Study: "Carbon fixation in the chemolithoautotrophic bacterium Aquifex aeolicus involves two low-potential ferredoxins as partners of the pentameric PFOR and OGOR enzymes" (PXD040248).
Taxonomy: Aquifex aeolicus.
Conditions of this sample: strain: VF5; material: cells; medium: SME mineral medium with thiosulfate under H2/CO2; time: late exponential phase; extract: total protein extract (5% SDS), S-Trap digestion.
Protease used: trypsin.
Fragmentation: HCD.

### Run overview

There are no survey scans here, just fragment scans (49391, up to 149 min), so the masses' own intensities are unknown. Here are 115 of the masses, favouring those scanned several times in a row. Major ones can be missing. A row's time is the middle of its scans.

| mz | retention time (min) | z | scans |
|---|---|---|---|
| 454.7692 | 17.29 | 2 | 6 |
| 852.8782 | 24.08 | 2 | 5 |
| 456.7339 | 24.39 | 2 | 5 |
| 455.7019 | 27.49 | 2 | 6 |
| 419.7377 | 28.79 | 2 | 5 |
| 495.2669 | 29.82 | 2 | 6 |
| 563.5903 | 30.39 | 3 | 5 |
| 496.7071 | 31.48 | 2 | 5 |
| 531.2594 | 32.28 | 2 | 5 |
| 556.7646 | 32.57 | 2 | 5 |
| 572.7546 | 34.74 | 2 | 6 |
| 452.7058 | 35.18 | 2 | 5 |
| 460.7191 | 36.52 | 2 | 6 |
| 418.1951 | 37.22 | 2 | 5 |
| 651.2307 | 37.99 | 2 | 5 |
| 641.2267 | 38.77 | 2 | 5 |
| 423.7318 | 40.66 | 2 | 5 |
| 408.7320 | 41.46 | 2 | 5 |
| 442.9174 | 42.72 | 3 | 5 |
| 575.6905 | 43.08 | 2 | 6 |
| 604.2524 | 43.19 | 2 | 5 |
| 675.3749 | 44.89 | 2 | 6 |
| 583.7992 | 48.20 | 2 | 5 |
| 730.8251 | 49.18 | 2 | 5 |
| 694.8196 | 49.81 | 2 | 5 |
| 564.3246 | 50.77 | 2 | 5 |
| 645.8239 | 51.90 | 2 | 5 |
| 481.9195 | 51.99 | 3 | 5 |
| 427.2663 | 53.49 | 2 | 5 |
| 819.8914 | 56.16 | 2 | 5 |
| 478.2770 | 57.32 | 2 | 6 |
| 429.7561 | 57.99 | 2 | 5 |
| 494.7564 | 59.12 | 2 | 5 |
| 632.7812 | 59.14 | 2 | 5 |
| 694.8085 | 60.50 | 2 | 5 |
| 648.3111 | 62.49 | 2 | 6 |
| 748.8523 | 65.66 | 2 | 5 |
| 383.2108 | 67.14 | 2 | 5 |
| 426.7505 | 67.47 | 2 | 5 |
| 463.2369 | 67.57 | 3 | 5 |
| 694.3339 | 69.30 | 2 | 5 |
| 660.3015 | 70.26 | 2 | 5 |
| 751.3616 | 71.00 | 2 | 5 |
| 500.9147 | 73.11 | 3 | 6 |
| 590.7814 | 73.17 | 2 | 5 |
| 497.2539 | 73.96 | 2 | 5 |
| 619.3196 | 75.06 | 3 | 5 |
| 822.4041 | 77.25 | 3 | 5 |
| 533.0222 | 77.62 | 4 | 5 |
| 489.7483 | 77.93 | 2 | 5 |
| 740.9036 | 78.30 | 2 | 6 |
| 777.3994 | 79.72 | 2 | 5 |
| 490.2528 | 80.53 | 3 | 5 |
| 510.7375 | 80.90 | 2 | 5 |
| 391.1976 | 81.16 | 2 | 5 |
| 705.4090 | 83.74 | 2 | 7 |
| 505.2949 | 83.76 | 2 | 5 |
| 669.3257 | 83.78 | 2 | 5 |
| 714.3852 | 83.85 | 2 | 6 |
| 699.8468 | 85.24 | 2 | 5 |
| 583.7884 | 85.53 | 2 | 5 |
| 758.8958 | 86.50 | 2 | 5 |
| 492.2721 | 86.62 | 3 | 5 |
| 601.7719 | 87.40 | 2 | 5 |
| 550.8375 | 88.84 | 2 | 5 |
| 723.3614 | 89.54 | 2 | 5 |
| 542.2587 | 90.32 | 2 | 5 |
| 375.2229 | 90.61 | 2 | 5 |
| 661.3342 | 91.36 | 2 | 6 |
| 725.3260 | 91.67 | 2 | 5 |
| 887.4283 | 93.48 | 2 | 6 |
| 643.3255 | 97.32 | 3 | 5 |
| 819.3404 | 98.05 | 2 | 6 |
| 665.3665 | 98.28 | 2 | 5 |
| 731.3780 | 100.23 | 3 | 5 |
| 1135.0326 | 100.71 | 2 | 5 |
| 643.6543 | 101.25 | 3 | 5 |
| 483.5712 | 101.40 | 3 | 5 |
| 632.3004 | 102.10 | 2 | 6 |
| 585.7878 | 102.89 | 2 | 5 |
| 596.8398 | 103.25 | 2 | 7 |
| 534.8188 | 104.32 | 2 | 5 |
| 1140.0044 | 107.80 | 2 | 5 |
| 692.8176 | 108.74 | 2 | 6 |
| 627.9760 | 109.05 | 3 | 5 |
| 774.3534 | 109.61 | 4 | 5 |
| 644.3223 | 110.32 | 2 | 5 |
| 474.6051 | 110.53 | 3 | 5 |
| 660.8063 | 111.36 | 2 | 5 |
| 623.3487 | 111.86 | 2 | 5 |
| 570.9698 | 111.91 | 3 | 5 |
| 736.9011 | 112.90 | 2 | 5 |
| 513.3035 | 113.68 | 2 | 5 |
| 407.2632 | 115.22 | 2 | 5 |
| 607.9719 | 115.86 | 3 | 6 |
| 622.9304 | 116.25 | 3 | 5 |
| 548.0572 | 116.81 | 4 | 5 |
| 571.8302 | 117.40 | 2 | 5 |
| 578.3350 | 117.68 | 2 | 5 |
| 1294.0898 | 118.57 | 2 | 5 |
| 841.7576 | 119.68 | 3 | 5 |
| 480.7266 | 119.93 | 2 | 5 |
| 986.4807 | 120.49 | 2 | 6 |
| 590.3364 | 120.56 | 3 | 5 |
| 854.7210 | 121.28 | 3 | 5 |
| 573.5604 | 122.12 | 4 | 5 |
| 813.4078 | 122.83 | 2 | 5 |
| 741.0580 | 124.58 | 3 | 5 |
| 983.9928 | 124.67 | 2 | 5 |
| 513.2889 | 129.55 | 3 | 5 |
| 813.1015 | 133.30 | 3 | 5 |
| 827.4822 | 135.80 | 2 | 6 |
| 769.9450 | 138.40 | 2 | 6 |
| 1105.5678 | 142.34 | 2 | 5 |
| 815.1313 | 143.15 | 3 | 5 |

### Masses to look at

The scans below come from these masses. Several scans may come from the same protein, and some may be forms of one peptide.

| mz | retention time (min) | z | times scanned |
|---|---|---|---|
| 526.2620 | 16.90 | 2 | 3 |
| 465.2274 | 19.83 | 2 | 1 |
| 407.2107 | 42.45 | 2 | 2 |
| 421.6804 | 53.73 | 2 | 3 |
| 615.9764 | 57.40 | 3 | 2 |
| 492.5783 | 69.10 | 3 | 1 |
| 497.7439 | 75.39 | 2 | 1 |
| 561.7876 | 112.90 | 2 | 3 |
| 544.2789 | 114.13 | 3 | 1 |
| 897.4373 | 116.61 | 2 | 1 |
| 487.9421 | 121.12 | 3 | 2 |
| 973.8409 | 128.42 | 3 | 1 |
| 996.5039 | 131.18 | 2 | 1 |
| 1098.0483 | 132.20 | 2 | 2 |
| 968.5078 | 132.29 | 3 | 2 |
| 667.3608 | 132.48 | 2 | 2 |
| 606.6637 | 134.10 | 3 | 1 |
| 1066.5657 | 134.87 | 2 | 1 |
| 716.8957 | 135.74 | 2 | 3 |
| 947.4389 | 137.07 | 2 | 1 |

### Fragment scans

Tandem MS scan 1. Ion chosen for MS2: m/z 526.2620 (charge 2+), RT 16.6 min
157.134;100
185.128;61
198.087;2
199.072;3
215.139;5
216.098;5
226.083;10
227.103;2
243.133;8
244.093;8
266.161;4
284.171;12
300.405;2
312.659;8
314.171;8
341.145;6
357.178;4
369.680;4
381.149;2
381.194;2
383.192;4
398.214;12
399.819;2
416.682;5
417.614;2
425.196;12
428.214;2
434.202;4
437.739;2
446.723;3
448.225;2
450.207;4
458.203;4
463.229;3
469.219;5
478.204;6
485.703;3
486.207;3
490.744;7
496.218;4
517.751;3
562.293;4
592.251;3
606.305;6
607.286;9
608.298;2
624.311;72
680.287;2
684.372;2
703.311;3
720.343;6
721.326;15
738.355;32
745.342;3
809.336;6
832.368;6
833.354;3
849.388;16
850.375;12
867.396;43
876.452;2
Fragment annotation: {"284.171": "y2", "398.214": "y3", "624.311": "y5", "312.659": "y5++", "738.355": "y6", "369.680": "y6++", "867.396": "y7", "434.202": "y7++", "490.744": "y8++", "185.128": "b2", "314.171": "b3", "428.214": "b4", "266.161": "y2-H2O", "606.305": "y5-H2O", "607.286": "y5-NH3", "720.343": "y6-H2O", "721.326": "y6-NH3", "849.388": "y7-H2O", "850.375": "y7-NH3", "425.196": "y7-H2O++", "157.134": "a2", "517.751": "prec-NH3++", "215.139": "internal-LE-CO", "216.098": "internal-EN-CO", "226.083": "internal-EN-H2O", "227.103": "internal-PE", "243.133": "internal-LE", "244.093": "internal-EN", "341.145": "internal-ENP", "357.178": "internal-LEN", "478.204": "internal-PENH"}
Proposed sequence: ALENPENHK
Certainty: almost certain, 99%
From: LL-diaminopimelate aminotransferase (dapL, O66630)

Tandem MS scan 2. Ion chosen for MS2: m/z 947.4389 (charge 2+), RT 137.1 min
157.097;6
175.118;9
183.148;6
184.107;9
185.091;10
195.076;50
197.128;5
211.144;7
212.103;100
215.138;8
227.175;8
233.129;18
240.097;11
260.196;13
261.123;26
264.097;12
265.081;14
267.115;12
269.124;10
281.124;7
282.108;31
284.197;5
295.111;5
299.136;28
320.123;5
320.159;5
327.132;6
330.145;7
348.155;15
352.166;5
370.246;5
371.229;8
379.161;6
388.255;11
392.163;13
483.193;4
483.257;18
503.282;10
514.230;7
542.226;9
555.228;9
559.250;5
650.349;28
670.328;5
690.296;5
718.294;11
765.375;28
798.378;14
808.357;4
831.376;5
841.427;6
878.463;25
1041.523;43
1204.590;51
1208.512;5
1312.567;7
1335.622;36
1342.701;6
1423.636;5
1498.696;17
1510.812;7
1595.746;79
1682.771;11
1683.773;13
Fragment annotation: {"260.196": "y2", "388.255": "y3", "503.282": "y4", "650.349": "y5", "765.375": "y6", "878.463": "y7", "1041.523": "y8", "1204.590": "y9", "1335.622": "y10", "1498.696": "y11", "1595.746": "y12", "798.378": "y12++", "1682.771": "y13", "212.103": "b2", "299.136": "b3", "559.250": "b5", "690.296": "b6", "370.246": "y3-H2O", "371.229": "y3-NH3", "195.076": "b2-NH3", "281.124": "b3-H2O", "282.108": "b3-NH3", "379.161": "b4-NH3", "542.226": "b5-NH3", "184.107": "a2", "157.097": "internal-PS-CO", "185.091": "internal-PS", "233.129": "internal-PY-CO", "261.123": "internal-PY", "267.115": "internal-YM-CO", "295.111": "internal-YM", "327.132": "internal-YY", "330.145": "internal-SPY-H2O", "348.155": "internal-SPY", "392.163": "internal-PYM", "555.228": "internal-PYMY", "718.294": "internal-PYMYY", "831.376": "internal-PYMYYL", "1683.773": "y13 13C"}
Proposed sequence: NPSPYMYYLDFDQLK
Certainty: almost certain, 99%
From: Anthranilate synthase component 1 (trpE, O66849)

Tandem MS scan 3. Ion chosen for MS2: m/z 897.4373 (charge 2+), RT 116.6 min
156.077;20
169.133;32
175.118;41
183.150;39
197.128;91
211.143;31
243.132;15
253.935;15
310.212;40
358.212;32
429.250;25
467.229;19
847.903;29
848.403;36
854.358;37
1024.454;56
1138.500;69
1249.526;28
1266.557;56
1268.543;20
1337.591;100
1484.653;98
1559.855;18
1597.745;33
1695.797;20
Fragment annotation: {"175.118": "y1", "467.229": "y3", "854.358": "y6", "1024.454": "y8", "1138.500": "y9", "1266.557": "y10", "1337.591": "y11", "1484.653": "y12", "1597.745": "y13", "847.903": "y14++", "197.128": "b2", "310.212": "b3", "1249.526": "y10-NH3", "169.133": "a2", "183.150": "internal-PI-CO", "211.143": "internal-PI", "243.132": "internal-IE", "358.212": "internal-PIF", "429.250": "internal-PIFA", "848.403": "y14++ 13C"}
Proposed sequence: VPIFAQNGIEEEYER
Certainty: almost certain, 99%
From: Anthranilate synthase component 1 (trpE, O66849)

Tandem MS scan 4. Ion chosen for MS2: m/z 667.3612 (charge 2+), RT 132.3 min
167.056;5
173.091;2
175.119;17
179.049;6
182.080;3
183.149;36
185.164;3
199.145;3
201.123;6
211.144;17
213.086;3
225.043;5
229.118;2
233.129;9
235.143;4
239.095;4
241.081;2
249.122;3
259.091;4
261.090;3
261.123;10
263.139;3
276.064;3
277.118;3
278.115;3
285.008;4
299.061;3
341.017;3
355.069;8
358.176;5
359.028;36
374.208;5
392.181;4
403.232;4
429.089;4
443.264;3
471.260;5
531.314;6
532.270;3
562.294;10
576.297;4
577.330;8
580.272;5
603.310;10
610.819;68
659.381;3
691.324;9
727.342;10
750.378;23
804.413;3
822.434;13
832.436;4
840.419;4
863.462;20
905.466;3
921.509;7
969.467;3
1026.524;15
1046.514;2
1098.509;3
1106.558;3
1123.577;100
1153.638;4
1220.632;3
Fragment annotation: {"175.119": "y1", "403.232": "y3", "532.270": "y4", "603.310": "y5", "750.378": "y6", "863.462": "y7", "1026.524": "y8", "1123.577": "y9", "562.294": "y9++", "1220.632": "y10", "610.819": "y10++", "211.144": "b2", "471.260": "b4", "1106.558": "y9-NH3", "183.149": "a2", "443.264": "a4", "201.123": "internal-LD-CO", "229.118": "internal-LD", "233.129": "internal-PY-CO", "261.123": "internal-PY", "358.176": "internal-PPY", "374.208": "internal-PYL"}
Proposed sequence: LPPYLFAELDR
Certainty: almost certain, 99%
From: LL-diaminopimelate aminotransferase (dapL, O66630)

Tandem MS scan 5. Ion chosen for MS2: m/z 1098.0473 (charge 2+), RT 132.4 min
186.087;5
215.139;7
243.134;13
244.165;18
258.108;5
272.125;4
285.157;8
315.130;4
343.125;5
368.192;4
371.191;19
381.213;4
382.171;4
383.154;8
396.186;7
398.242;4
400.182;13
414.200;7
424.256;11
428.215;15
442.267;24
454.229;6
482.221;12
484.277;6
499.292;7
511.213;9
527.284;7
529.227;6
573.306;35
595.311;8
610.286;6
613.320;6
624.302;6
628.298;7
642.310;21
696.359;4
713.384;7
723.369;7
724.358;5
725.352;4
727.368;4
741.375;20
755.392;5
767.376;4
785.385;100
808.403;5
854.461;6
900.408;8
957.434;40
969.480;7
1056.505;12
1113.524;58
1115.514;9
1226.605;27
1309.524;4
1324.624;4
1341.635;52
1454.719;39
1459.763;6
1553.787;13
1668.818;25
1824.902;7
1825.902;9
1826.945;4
Fragment annotation: {"244.165": "y2", "442.267": "y4", "573.306": "y5", "785.385": "y7", "900.408": "y8", "957.434": "y9", "1056.505": "y10", "1113.524": "y11", "1226.605": "y12", "1341.635": "y13", "1454.719": "y14", "1553.787": "y15", "1668.818": "y16", "1824.902": "y18", "243.134": "b2", "371.191": "b3", "428.215": "b4", "527.284": "b5", "642.310": "b6", "741.375": "b7", "854.461": "b8", "969.480": "b9", "424.256": "y4-H2O", "767.376": "y7-H2O", "624.302": "b6-H2O", "723.369": "b7-H2O", "215.139": "a2", "713.384": "a7", "186.087": "internal-QG", "258.108": "internal-EQ", "272.125": "internal-GVD", "285.157": "internal-QGV", "315.130": "internal-EQG", "400.182": "internal-QGVD", "414.200": "internal-EQGV", "1825.902": "y18 13C"}
Proposed sequence: IEQGVDVIDLGVGDPDMPTPK
Certainty: almost certain, 99%
From: LL-diaminopimelate aminotransferase (dapL, O66630)

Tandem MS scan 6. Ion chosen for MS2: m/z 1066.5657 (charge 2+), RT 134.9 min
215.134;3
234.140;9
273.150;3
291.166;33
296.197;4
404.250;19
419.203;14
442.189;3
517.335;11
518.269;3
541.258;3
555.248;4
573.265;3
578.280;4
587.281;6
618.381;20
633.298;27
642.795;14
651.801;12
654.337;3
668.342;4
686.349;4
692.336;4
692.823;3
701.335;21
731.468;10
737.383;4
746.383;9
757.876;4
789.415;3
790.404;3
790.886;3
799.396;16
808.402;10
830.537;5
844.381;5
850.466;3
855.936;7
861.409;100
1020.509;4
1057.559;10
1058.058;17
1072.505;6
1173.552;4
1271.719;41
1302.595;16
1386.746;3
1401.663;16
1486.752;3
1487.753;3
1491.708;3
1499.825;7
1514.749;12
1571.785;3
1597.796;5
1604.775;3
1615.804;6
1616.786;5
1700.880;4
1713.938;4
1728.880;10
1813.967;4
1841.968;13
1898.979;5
Fragment annotation: {"291.166": "y3", "404.250": "y4", "517.335": "y5", "618.381": "y6", "731.468": "y7", "830.537": "y8", "1271.719": "y12", "1386.746": "y13", "1499.825": "y14", "1713.938": "y16", "419.203": "b3", "518.269": "b4", "633.298": "b5", "746.383": "b6", "861.409": "b7", "1072.505": "b9", "1173.552": "b10", "587.281": "b10++", "1302.595": "b11", "651.801": "b11++", "1401.663": "b12", "701.335": "b12++", "1514.749": "b13", "757.876": "b13++", "1615.804": "b14", "808.402": "b14++", "1728.880": "b15", "1841.968": "b16", "1898.979": "b17", "844.381": "b7-NH3", "578.280": "b10-H2O++", "642.795": "b11-H2O++", "692.336": "b12-H2O++", "692.823": "b12-NH3++", "1597.796": "b14-H2O", "799.396": "b14-H2O++", "855.936": "b15-H2O++", "1486.752": "a13", "1700.880": "a15", "1813.967": "a16", "1057.559": "prec-H2O++", "1058.058": "prec-NH3++", "541.258": "internal-PNTEV", "1487.753": "a13 13C"}
Proposed sequence: RFDVDLDPNTEVITLIGSK
Certainty: almost certain, 99%
From: LL-diaminopimelate aminotransferase (dapL, O66630)

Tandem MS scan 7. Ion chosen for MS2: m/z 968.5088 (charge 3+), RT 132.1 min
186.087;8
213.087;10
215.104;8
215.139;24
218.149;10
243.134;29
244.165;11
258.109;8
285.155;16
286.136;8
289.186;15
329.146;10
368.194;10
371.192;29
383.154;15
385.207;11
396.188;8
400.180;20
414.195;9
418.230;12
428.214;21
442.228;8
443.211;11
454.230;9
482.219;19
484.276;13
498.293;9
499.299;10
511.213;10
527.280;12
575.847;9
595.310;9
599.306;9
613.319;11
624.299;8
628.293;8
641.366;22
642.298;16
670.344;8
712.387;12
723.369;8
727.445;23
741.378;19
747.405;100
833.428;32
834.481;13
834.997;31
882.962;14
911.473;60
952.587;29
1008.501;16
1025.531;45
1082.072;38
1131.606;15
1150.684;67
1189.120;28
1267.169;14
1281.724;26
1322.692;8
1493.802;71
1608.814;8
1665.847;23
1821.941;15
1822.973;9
Relative to scan 5, this peptide measures about 708.42 Da heavier. Recurring here: scan 5's b2, b3, b4, b5 and b7. Moved by the same mass: that scan's y2 to 952.587 (y9 here), y4 to 1150.684 (y11 here), y5 to 1281.724 (y12 here), y7 to 1493.802 (y14 here), y9 to 1665.847 (y16 here).
Fragment annotation: {"218.149": "y2", "289.186": "y3", "418.230": "y4", "952.587": "y9", "1150.684": "y11", "575.847": "y11++", "1281.724": "y12", "641.366": "y12++", "1493.802": "y14", "747.405": "y14++", "1665.847": "y16", "833.428": "y16++", "882.962": "y17++", "1821.941": "y18", "911.473": "y18++", "1025.531": "y20++", "1082.072": "y21++", "1131.606": "y22++", "1189.120": "y23++", "1267.169": "y25++", "243.134": "b2", "371.192": "b3", "428.214": "b4", "527.280": "b5", "741.378": "b7", "1322.692": "y26-NH3++", "624.299": "b6-H2O", "723.369": "b7-H2O", "215.139": "a2", "186.087": "internal-QG", "213.087": "internal-DP", "215.104": "internal-VD", "258.109": "internal-EQ", "285.155": "internal-QGV", "329.146": "internal-GVGD", "385.207": "internal-DLGV", "400.180": "internal-QGVD", "443.211": "internal-DVID"}
Proposed sequence: IEQGVDVIDLGVGDPDMPTPKPIVEAAK
Certainty: almost certain, 99%
From: LL-diaminopimelate aminotransferase (dapL, O66630)

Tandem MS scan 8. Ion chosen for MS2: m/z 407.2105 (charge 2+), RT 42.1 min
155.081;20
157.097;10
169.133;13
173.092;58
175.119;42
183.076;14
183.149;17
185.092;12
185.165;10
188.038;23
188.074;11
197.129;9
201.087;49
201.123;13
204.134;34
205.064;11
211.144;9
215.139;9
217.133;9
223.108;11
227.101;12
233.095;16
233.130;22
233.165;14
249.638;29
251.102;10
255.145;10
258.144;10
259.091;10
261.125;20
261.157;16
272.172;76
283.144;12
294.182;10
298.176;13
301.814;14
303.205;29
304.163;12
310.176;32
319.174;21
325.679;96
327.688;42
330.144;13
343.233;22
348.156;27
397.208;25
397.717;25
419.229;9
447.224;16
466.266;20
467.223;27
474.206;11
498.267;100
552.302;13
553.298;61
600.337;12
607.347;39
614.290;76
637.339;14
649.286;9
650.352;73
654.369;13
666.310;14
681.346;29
Fragment annotation: {"204.134": "y2", "303.205": "y3", "466.266": "y4", "553.298": "y5", "650.352": "y6", "325.679": "y6++", "261.125": "b2", "348.156": "b3", "330.144": "b3-H2O", "233.130": "a2", "447.224": "internal-PSYV"}
Proposed sequence: YPSYVGK
Certainty: highly likely, 95%
From: LL-diaminopimelate aminotransferase (dapL, O66630)

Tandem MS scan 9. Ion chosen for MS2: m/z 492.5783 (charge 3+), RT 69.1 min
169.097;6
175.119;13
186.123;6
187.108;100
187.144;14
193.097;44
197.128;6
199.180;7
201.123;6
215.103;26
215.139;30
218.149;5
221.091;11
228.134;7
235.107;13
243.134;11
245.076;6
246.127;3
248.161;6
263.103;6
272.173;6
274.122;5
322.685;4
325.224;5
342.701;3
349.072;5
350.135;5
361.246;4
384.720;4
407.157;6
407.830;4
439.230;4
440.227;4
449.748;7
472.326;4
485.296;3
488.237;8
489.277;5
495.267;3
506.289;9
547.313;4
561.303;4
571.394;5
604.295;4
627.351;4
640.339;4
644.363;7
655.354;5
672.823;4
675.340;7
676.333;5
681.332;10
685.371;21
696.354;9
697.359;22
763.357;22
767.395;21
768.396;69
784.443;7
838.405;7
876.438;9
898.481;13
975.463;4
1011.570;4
Fragment annotation: {"175.119": "y1", "561.303": "y4", "676.333": "y5", "763.357": "y6", "876.438": "y7", "495.267": "y8++", "243.134": "b2", "672.823": "y11-H2O++", "215.139": "a2"}
Proposed sequence: LEEDLLSDEKER
Certainty: highly likely, 90%
From: Anthranilate synthase component 1 (trpE, O66849)

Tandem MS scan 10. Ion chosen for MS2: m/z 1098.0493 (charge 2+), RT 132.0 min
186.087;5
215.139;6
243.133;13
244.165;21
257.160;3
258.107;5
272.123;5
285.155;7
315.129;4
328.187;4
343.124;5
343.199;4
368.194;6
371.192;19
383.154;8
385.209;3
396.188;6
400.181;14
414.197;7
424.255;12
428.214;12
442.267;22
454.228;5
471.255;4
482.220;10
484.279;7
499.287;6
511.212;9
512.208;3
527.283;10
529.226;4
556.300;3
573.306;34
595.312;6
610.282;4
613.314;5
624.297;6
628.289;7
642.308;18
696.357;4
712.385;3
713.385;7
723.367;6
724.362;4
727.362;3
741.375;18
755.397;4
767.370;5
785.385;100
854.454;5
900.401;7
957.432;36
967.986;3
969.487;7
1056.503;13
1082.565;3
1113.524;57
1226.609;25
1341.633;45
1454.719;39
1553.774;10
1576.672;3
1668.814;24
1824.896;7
The same precursor as scan 5 and at about the same time. Shared peaks include that scan's y10, y11, y12, y13, y14, y15, y16 and y18.
Fragment annotation: {"244.165": "y2", "442.267": "y4", "573.306": "y5", "785.385": "y7", "957.432": "y9", "1056.503": "y10", "1113.524": "y11", "1226.609": "y12", "1341.633": "y13", "1454.719": "y14", "1553.774": "y15", "1668.814": "y16", "1824.896": "y18", "243.133": "b2", "371.192": "b3", "428.214": "b4", "527.283": "b5", "642.308": "b6", "741.375": "b7", "854.454": "b8", "969.487": "b9", "1082.565": "b10", "328.187": "y3-NH3", "424.255": "y4-H2O", "767.370": "y7-H2O", "967.986": "y19-H2O++", "624.297": "b6-H2O", "723.367": "b7-H2O", "215.139": "a2", "343.199": "a3", "499.287": "a5", "713.385": "a7", "186.087": "internal-QG", "258.107": "internal-EQ", "272.123": "internal-GVD", "285.155": "internal-QGV", "315.129": "internal-EQG", "385.209": "internal-DLGV", "400.181": "internal-QGVD", "414.197": "internal-EQGV"}
Proposed sequence: IEQGVDVIDLGVGDPDMPTPK
Certainty: almost certain, 99%
From: LL-diaminopimelate aminotransferase (dapL, O66630)

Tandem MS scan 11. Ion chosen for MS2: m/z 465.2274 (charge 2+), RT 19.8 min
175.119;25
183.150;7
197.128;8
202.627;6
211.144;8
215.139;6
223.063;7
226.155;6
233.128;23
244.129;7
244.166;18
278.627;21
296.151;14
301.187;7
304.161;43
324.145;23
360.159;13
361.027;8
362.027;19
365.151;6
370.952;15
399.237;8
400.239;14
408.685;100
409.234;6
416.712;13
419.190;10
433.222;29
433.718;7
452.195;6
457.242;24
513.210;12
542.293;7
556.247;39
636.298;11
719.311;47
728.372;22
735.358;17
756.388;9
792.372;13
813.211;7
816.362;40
Fragment annotation: {"175.119": "y1", "304.161": "y2", "419.190": "y3", "556.247": "y4", "278.627": "y4++", "719.311": "y5", "360.159": "y5++", "816.362": "y6", "408.685": "y6++", "211.144": "b2", "183.150": "a2", "513.210": "internal-PYHD"}
Proposed sequence: IPYHDER
Certainty: almost certain, 99%
From: Anthranilate synthase component 1 (trpE, O66849)

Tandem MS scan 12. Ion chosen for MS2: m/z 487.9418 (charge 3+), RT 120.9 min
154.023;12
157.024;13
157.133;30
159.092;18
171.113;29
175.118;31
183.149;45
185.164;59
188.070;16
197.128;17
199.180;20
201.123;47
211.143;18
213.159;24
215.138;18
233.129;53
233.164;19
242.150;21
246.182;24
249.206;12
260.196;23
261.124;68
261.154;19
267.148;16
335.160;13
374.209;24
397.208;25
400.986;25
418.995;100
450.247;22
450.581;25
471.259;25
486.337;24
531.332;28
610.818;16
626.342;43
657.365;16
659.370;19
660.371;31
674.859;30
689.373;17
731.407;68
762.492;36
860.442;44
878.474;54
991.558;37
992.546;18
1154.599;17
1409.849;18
Against scan 4, this peptide measures about 128.10 Da heavier. Recurring here: scan 4's b2 and b4. Shifted by that mass: scan 4's y3 to 531.332 (y4 here), y4 to 660.371 (y5 here), y6 to 878.474 (y7 here), y7 to 991.558 (y8 here), y8 to 1154.599 (y9 here).
Fragment annotation: {"531.332": "y4", "660.371": "y5", "878.474": "y7", "991.558": "y8", "1154.599": "y9", "626.342": "y10++", "674.859": "y11++", "450.247": "y11+++", "211.143": "b2", "471.259": "b4", "731.407": "b6", "183.149": "a2", "374.209": "internal-PYL", "450.581": "y11+++ 13C"}
Proposed sequence: LPPYLFAELDRK
Certainty: almost certain, 99%
From: LL-diaminopimelate aminotransferase (dapL, O66630)

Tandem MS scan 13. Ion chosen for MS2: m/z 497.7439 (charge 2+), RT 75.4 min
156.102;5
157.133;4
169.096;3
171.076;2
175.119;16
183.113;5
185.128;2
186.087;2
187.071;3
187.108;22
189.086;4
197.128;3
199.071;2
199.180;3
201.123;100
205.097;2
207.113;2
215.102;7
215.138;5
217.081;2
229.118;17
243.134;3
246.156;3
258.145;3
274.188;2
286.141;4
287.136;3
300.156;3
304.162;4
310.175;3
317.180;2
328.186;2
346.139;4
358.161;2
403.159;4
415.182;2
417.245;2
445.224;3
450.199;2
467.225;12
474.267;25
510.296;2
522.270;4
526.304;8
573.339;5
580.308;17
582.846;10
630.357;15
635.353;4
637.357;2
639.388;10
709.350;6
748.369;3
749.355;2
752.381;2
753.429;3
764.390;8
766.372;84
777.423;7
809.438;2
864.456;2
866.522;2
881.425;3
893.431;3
Fragment annotation: {"175.119": "y1", "304.162": "y2", "467.225": "y3", "580.308": "y4", "709.350": "y5", "766.372": "y6", "229.118": "b2", "286.141": "b3", "415.182": "b4", "287.136": "y2-NH3", "450.199": "y3-NH3", "748.369": "y6-H2O", "201.123": "a2", "258.145": "a3", "187.071": "internal-GE", "215.138": "internal-EI-CO", "243.134": "internal-EI", "300.156": "internal-IGE"}
Proposed sequence: DIGEIYER
Certainty: almost certain, 99%
From: Anthranilate synthase component 1 (trpE, O66849)

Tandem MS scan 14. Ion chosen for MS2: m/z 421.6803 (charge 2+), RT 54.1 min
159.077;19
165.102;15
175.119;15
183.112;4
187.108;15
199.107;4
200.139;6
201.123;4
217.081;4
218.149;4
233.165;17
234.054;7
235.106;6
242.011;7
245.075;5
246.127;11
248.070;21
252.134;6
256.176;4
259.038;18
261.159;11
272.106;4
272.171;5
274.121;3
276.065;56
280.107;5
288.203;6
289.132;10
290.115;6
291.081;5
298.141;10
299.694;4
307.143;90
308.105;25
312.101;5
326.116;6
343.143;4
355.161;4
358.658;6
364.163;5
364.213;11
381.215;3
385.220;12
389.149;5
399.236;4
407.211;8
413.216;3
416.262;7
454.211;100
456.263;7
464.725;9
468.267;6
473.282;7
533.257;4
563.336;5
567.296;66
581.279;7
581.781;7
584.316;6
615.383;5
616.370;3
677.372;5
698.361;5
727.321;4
Fragment annotation: none made
Proposed sequence: none found

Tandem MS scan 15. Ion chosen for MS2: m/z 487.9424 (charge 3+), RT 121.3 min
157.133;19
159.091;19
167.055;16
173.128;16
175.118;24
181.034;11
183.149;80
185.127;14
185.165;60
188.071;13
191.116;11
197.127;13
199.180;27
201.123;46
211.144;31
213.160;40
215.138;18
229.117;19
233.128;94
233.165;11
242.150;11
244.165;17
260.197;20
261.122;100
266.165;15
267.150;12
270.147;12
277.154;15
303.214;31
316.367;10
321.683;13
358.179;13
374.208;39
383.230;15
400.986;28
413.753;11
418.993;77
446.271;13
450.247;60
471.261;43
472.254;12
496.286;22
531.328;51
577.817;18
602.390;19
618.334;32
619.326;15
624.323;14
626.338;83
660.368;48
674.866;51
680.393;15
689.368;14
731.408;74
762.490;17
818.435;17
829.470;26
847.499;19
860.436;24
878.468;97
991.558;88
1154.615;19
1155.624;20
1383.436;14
Same precursor as scan 12 and at about the same time. Recurring here: scan 12's y4, y5, y7, y8, y9, y10++, y11++ and y11+++.
Fragment annotation: {"303.214": "y2", "531.328": "y4", "266.165": "y4++", "660.368": "y5", "878.468": "y7", "991.558": "y8", "496.286": "y8++", "1154.615": "y9", "577.817": "y9++", "626.338": "y10++", "674.866": "y11++", "450.247": "y11+++", "211.144": "b2", "471.261": "b4", "731.408": "b6", "321.683": "y5-H2O++", "183.149": "a2", "358.179": "internal-PPY", "374.208": "internal-PYL", "689.368": "internal-PPYLFA", "1155.624": "y9 13C"}
Proposed sequence: LPPYLFAELDRK
Certainty: almost certain, 99%
From: LL-diaminopimelate aminotransferase (dapL, O66630)

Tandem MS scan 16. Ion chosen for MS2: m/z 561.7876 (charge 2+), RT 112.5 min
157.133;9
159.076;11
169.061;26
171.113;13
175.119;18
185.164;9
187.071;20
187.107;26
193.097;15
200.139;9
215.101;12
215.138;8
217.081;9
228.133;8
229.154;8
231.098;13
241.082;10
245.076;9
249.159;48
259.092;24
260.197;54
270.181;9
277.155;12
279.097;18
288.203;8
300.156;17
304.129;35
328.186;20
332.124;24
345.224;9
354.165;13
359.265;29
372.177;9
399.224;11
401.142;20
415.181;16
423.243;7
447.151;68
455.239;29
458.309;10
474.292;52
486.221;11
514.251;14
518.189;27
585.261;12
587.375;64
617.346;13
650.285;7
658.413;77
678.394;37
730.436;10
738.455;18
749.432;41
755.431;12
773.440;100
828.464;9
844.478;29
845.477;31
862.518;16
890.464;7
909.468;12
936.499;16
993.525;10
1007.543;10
Fragment annotation: {"260.197": "y2", "359.265": "y3", "474.292": "y4", "587.375": "y5", "658.413": "y6", "773.440": "y7", "936.499": "y8", "993.525": "y9", "187.071": "b2", "755.431": "y7-H2O", "169.061": "b2-H2O", "332.124": "b3-H2O", "447.151": "b4-H2O", "518.189": "b5-H2O", "159.076": "a2", "187.107": "internal-DV-CO", "215.101": "internal-DV", "279.097": "internal-YD", "300.156": "internal-DAL", "328.186": "internal-LDV", "399.224": "internal-ALDV", "415.181": "internal-DALD"}
Proposed sequence: EGYDALDVLK
Certainty: almost certain, 99%
From: Anthranilate synthase component 1 (trpE, O66849)

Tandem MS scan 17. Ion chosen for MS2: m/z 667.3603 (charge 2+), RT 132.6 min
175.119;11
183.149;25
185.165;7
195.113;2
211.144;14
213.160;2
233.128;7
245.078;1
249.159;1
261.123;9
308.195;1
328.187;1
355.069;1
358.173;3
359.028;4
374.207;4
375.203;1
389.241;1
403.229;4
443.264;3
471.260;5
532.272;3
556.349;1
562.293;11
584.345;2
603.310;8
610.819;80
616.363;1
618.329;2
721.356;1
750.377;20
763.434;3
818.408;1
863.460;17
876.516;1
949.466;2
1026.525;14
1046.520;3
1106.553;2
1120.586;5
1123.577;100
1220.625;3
Same precursor as scan 4 and at about the same time. Recurring here: that scan's y5, y6, y7, y8, y9, y9++, y10 and y10++.
Fragment annotation: {"175.119": "y1", "403.229": "y3", "532.272": "y4", "603.310": "y5", "750.377": "y6", "863.460": "y7", "1026.525": "y8", "1123.577": "y9", "562.293": "y9++", "1220.625": "y10", "610.819": "y10++", "211.144": "b2", "308.195": "b3", "471.260": "b4", "584.345": "b5", "1106.553": "y9-NH3", "183.149": "a2", "443.264": "a4", "556.349": "a5", "195.113": "internal-PP", "233.128": "internal-PY-CO", "261.123": "internal-PY", "374.207": "internal-PYL", "618.329": "internal-PPYLF", "721.356": "internal-PYLFAE"}
Proposed sequence: LPPYLFAELDR
Certainty: almost certain, 99%
From: LL-diaminopimelate aminotransferase (dapL, O66630)

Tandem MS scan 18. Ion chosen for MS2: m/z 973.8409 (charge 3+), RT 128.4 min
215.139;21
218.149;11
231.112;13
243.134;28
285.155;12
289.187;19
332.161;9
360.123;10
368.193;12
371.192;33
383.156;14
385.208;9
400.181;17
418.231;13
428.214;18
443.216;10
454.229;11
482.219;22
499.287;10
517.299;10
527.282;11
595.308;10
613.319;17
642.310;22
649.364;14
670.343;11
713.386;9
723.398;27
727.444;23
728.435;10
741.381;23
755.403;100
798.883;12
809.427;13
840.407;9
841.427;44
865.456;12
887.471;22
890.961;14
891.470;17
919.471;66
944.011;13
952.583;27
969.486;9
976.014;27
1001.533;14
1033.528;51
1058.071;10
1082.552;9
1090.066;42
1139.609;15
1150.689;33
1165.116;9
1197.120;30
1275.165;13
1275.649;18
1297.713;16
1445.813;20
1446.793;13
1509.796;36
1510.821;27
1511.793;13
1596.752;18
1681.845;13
Against scan 7, the neutral mass is about 16.00 Da heavier. Recurring here: that scan's b4, b5, b7, y2, y3, y4, y9 and y11. Moved by the same mass, divided by the ion's charge: scan 7's y12 to 1297.713, y12++ to 649.364, y14 to 1509.796, y14++ to 755.403, y16 to 1681.845.
Fragment annotation: {"218.149": "y2", "289.187": "y3", "418.231": "y4", "517.299": "y5", "952.583": "y9", "1150.689": "y11", "1297.713": "y12", "649.364": "y12++", "1509.796": "y14", "755.403": "y14++", "1681.845": "y16", "841.427": "y16++", "890.961": "y17++", "919.471": "y18++", "976.014": "y19++", "1033.528": "y20++", "1090.066": "y21++", "1197.120": "y23++", "1275.165": "y25++", "243.134": "b2", "371.192": "b3", "428.214": "b4", "527.282": "b5", "642.310": "b6", "741.381": "b7", "969.486": "b9", "499.287": "y5-H2O", "809.427": "y16-CH4SO++", "887.471": "y18-CH4SO++", "944.011": "y19-CH4SO++", "1001.533": "y20-CH4SO++", "1058.071": "y21-CH4SO++", "1165.116": "y23-CH4SO++", "215.139": "a2", "713.386": "a7", "285.155": "internal-QGV", "360.123": "internal-PDM(ox)", "385.208": "internal-DLGV", "400.181": "internal-QGVD", "443.216": "internal-DVID", "891.470": "y17++ 13C"}
Proposed sequence: IEQGVDVIDLGVGDPDM(ox)PTPKPIVEAAK
Certainty: almost certain, 99%
From: LL-diaminopimelate aminotransferase (dapL, O66630)

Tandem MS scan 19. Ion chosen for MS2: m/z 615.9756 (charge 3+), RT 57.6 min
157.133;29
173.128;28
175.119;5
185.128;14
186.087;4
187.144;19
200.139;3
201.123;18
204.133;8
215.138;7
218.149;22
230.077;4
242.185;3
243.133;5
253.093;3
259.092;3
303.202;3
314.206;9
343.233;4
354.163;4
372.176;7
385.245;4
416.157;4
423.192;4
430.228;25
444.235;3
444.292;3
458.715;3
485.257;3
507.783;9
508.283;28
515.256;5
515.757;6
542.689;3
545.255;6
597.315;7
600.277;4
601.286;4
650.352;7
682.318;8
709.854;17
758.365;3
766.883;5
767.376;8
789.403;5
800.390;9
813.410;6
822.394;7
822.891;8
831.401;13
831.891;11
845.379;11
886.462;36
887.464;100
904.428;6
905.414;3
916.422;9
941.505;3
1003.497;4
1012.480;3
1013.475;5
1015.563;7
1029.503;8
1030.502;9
Relative to scan 1, this peptide measures about 794.40 Da heavier. Recurring here: scan 1's b2. Shifted by that mass, divided by the ion's charge: that scan's y5++ to 709.854 (y12++ here), y6++ to 766.883 (y13++ here), y7++ to 831.401 (y14++ here).
Fragment annotation: {"204.133": "y2", "303.202": "y3", "650.352": "y6", "813.410": "y7", "941.505": "y8", "709.854": "y12++", "766.883": "y13++", "831.401": "y14++", "185.128": "b2", "905.414": "b8", "758.365": "y13-NH3++", "822.394": "y14-H2O++", "822.891": "y14-NH3++", "682.318": "b12-NH3++", "157.133": "a2"}
Proposed sequence: ALENPENHKYPSYVGK
Certainty: almost certain, 99%
From: LL-diaminopimelate aminotransferase (dapL, O66630)
Further peaks fit a co-eluting peptide: TLKPSEELVGR, 2+, precursor 614.85. Ions: y1 175.119, b2 215.138, b3 343.233, y4 444.292, y7 789.403, y8 886.462

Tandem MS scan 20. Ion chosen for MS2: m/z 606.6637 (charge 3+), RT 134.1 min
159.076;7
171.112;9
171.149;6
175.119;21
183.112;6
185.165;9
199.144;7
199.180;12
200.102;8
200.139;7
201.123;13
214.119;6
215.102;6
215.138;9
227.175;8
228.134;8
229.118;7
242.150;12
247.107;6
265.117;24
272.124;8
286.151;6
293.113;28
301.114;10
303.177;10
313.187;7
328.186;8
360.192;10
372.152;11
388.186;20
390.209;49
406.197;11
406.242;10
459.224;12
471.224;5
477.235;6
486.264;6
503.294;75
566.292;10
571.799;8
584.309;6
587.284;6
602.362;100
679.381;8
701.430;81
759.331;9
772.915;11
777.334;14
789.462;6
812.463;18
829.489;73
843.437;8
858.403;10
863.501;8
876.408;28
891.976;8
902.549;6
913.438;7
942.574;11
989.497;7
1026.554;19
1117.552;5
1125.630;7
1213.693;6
Fragment annotation: {"175.119": "y1", "303.177": "y2", "390.209": "y3", "503.294": "y4", "602.362": "y5", "701.430": "y6", "829.489": "y7", "942.574": "y8", "1213.693": "y11", "293.113": "b2", "406.197": "b3", "477.235": "b4", "777.334": "b7", "876.408": "b8", "989.497": "b9", "1117.552": "b10", "286.151": "y2-NH3", "486.264": "y4-NH3", "812.463": "y7-NH3", "406.242": "y7-H2O++", "388.186": "b3-H2O", "459.224": "b4-H2O", "587.284": "b5-H2O", "759.331": "b7-H2O", "858.403": "b8-H2O", "265.117": "a2", "171.149": "internal-VV-CO", "183.112": "internal-LS-H2O", "199.144": "internal-VV", "200.102": "internal-AQ", "200.139": "internal-QV-CO", "201.123": "internal-LS", "215.102": "internal-DV", "228.134": "internal-QV", "242.150": "internal-IQ", "272.124": "internal-GDV", "301.114": "internal-QGD", "313.187": "internal-IAQ", "328.186": "internal-DVI", "372.152": "internal-AQGD"}
Proposed sequence: EYIAQGDVIQVVLSQR
Certainty: almost certain, 99%
From: Anthranilate synthase component 1 (trpE, O66849)
Further peaks fit a co-eluting peptide: IGTPANHVYALLDYLR, 3+, precursor 606.00. Ions: b2 171.112, y4 566.292, y5 679.381, y7 863.501, y9 1125.630

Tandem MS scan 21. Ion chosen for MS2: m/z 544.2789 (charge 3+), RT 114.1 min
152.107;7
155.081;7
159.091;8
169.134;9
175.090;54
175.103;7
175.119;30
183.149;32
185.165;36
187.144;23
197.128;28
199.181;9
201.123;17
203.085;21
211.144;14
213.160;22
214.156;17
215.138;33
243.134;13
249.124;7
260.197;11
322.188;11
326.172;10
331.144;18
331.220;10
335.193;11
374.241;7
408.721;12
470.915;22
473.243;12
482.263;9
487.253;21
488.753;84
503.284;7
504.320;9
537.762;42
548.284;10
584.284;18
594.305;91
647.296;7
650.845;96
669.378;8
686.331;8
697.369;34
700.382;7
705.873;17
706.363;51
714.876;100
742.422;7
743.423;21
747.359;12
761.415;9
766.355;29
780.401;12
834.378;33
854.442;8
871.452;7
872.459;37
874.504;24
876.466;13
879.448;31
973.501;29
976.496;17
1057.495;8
Fragment annotation: {"175.119": "y1", "331.220": "y2", "408.721": "y6++", "473.243": "y7++", "537.762": "y8++", "594.305": "y9++", "650.845": "y10++", "714.876": "y11++", "780.401": "y12++", "203.085": "b2", "331.144": "b3", "1057.495": "y8-NH3", "705.873": "y11-H2O++", "706.363": "y11-NH3++", "175.090": "a2", "215.138": "internal-IE-CO", "243.134": "internal-IE"}
Proposed sequence: AMQIIEELENERR
Certainty: almost certain, 99%
From: Anthranilate synthase component 1 (trpE, O66849)

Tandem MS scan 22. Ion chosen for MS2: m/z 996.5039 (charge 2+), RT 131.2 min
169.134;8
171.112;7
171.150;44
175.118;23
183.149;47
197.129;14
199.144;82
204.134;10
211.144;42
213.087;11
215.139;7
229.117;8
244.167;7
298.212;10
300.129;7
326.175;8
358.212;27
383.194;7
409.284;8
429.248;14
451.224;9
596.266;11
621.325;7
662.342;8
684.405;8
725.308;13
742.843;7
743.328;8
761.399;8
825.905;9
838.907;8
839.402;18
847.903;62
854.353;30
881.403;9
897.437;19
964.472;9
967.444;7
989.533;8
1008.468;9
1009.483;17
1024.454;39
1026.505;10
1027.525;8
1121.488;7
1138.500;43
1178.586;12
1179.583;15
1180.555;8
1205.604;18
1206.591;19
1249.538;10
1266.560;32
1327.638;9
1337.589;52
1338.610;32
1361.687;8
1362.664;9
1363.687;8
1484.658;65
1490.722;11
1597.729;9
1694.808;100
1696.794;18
Compared with scan 3, the neutral mass is about 198.13 Da heavier. The peaks in common include that scan's y6, y8, y9, y10, y11, y12, y13 and y14++.
Fragment annotation: {"175.118": "y1", "596.266": "y4", "725.308": "y5", "854.353": "y6", "967.444": "y7", "1024.454": "y8", "1138.500": "y9", "1266.560": "y10", "1337.589": "y11", "1484.658": "y12", "742.843": "y12++", "1597.729": "y13", "1694.808": "y14", "847.903": "y14++", "897.437": "y15++", "199.144": "b2", "298.212": "b3", "1249.538": "y10-NH3", "838.907": "y14-H2O++", "171.150": "a2", "169.134": "internal-VP-CO", "171.112": "internal-GI", "183.149": "internal-PI-CO", "197.129": "internal-VP", "211.144": "internal-PI", "300.129": "internal-QNG", "358.212": "internal-PIF", "429.248": "internal-PIFA"}
Proposed sequence: VVVPIFAQNGIEEEYER
Certainty: almost certain, 99%
From: Anthranilate synthase component 1 (trpE, O66849)

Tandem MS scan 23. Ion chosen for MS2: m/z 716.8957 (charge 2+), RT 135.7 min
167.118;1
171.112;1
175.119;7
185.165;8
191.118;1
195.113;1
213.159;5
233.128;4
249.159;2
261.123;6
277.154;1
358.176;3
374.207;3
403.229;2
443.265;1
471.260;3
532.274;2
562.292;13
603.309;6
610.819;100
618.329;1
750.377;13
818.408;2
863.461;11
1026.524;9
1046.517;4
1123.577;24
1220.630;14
Against scan 4, this peptide measures about 99.07 Da heavier. Shared peaks include scan 4's y5, y6, y7, y8, y9, y9++, y10 and y10++.
Fragment annotation: {"175.119": "y1", "403.229": "y3", "532.274": "y4", "603.309": "y5", "750.377": "y6", "863.461": "y7", "1026.524": "y8", "1123.577": "y9", "562.292": "y9++", "1220.630": "y10", "610.819": "y10++", "213.159": "b2", "185.165": "a2", "167.118": "internal-PP-CO", "195.113": "internal-PP", "233.128": "internal-PY-CO", "249.159": "internal-YL-CO", "261.123": "internal-PY", "277.154": "internal-YL", "358.176": "internal-PPY", "374.207": "internal-PYL", "471.260": "internal-LPPY", "618.329": "internal-PPYLF"}
Proposed sequence: VLPPYLFAELDR
Certainty: almost certain, 99%
From: LL-diaminopimelate aminotransferase (dapL, O66630)

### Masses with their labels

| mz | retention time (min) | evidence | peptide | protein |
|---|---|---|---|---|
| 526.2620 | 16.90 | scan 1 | ALENPENHK | dapL |
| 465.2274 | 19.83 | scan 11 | IPYHDER | trpE |
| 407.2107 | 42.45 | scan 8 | YPSYVGK | dapL |
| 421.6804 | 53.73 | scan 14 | no label | - |
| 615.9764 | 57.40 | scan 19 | ALENPENHKYPSYVGK | dapL |
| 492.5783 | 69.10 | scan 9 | LEEDLLSDEKER | trpE |
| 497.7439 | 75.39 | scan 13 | DIGEIYER | trpE |
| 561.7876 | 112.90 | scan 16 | EGYDALDVLK | trpE |
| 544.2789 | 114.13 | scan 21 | AMQIIEELENERR | trpE |
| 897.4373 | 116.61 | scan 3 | VPIFAQNGIEEEYER | trpE |
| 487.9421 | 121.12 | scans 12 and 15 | LPPYLFAELDRK | dapL |
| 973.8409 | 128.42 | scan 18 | IEQGVDVIDLGVGDPDM(ox)PTPKPIVEAAK | dapL |
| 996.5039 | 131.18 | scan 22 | VVVPIFAQNGIEEEYER | trpE |
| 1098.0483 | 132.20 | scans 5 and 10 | IEQGVDVIDLGVGDPDMPTPK | dapL |
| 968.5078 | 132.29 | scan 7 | IEQGVDVIDLGVGDPDMPTPKPIVEAAK | dapL |
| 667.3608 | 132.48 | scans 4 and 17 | LPPYLFAELDR | dapL |
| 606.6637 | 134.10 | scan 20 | EYIAQGDVIQVVLSQR | trpE |
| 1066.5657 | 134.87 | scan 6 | RFDVDLDPNTEVITLIGSK | dapL |
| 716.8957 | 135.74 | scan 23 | VLPPYLFAELDR | dapL |
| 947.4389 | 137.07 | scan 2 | NPSPYMYYLDFDQLK | trpE |

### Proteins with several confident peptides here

- Scans 1, 4, 5, 6, 7, 8, 10, 12, 15, 17, 18, 19 and 23: 9 peptides of LL-diaminopimelate aminotransferase (dapL, O66630). These scans cover residues 10-22, 27-54, 56-71 and 85-103 of its 387 residues.
- Scans 2, 3, 9, 11, 13, 16, 20, 21 and 22: 9 peptides of Anthranilate synthase component 1 (trpE, O66849). These scans cover residues 78-85, 108-114, 170-186, 236-251, 271-285, 323-334, 384-393 and 409-421 of its 494 residues.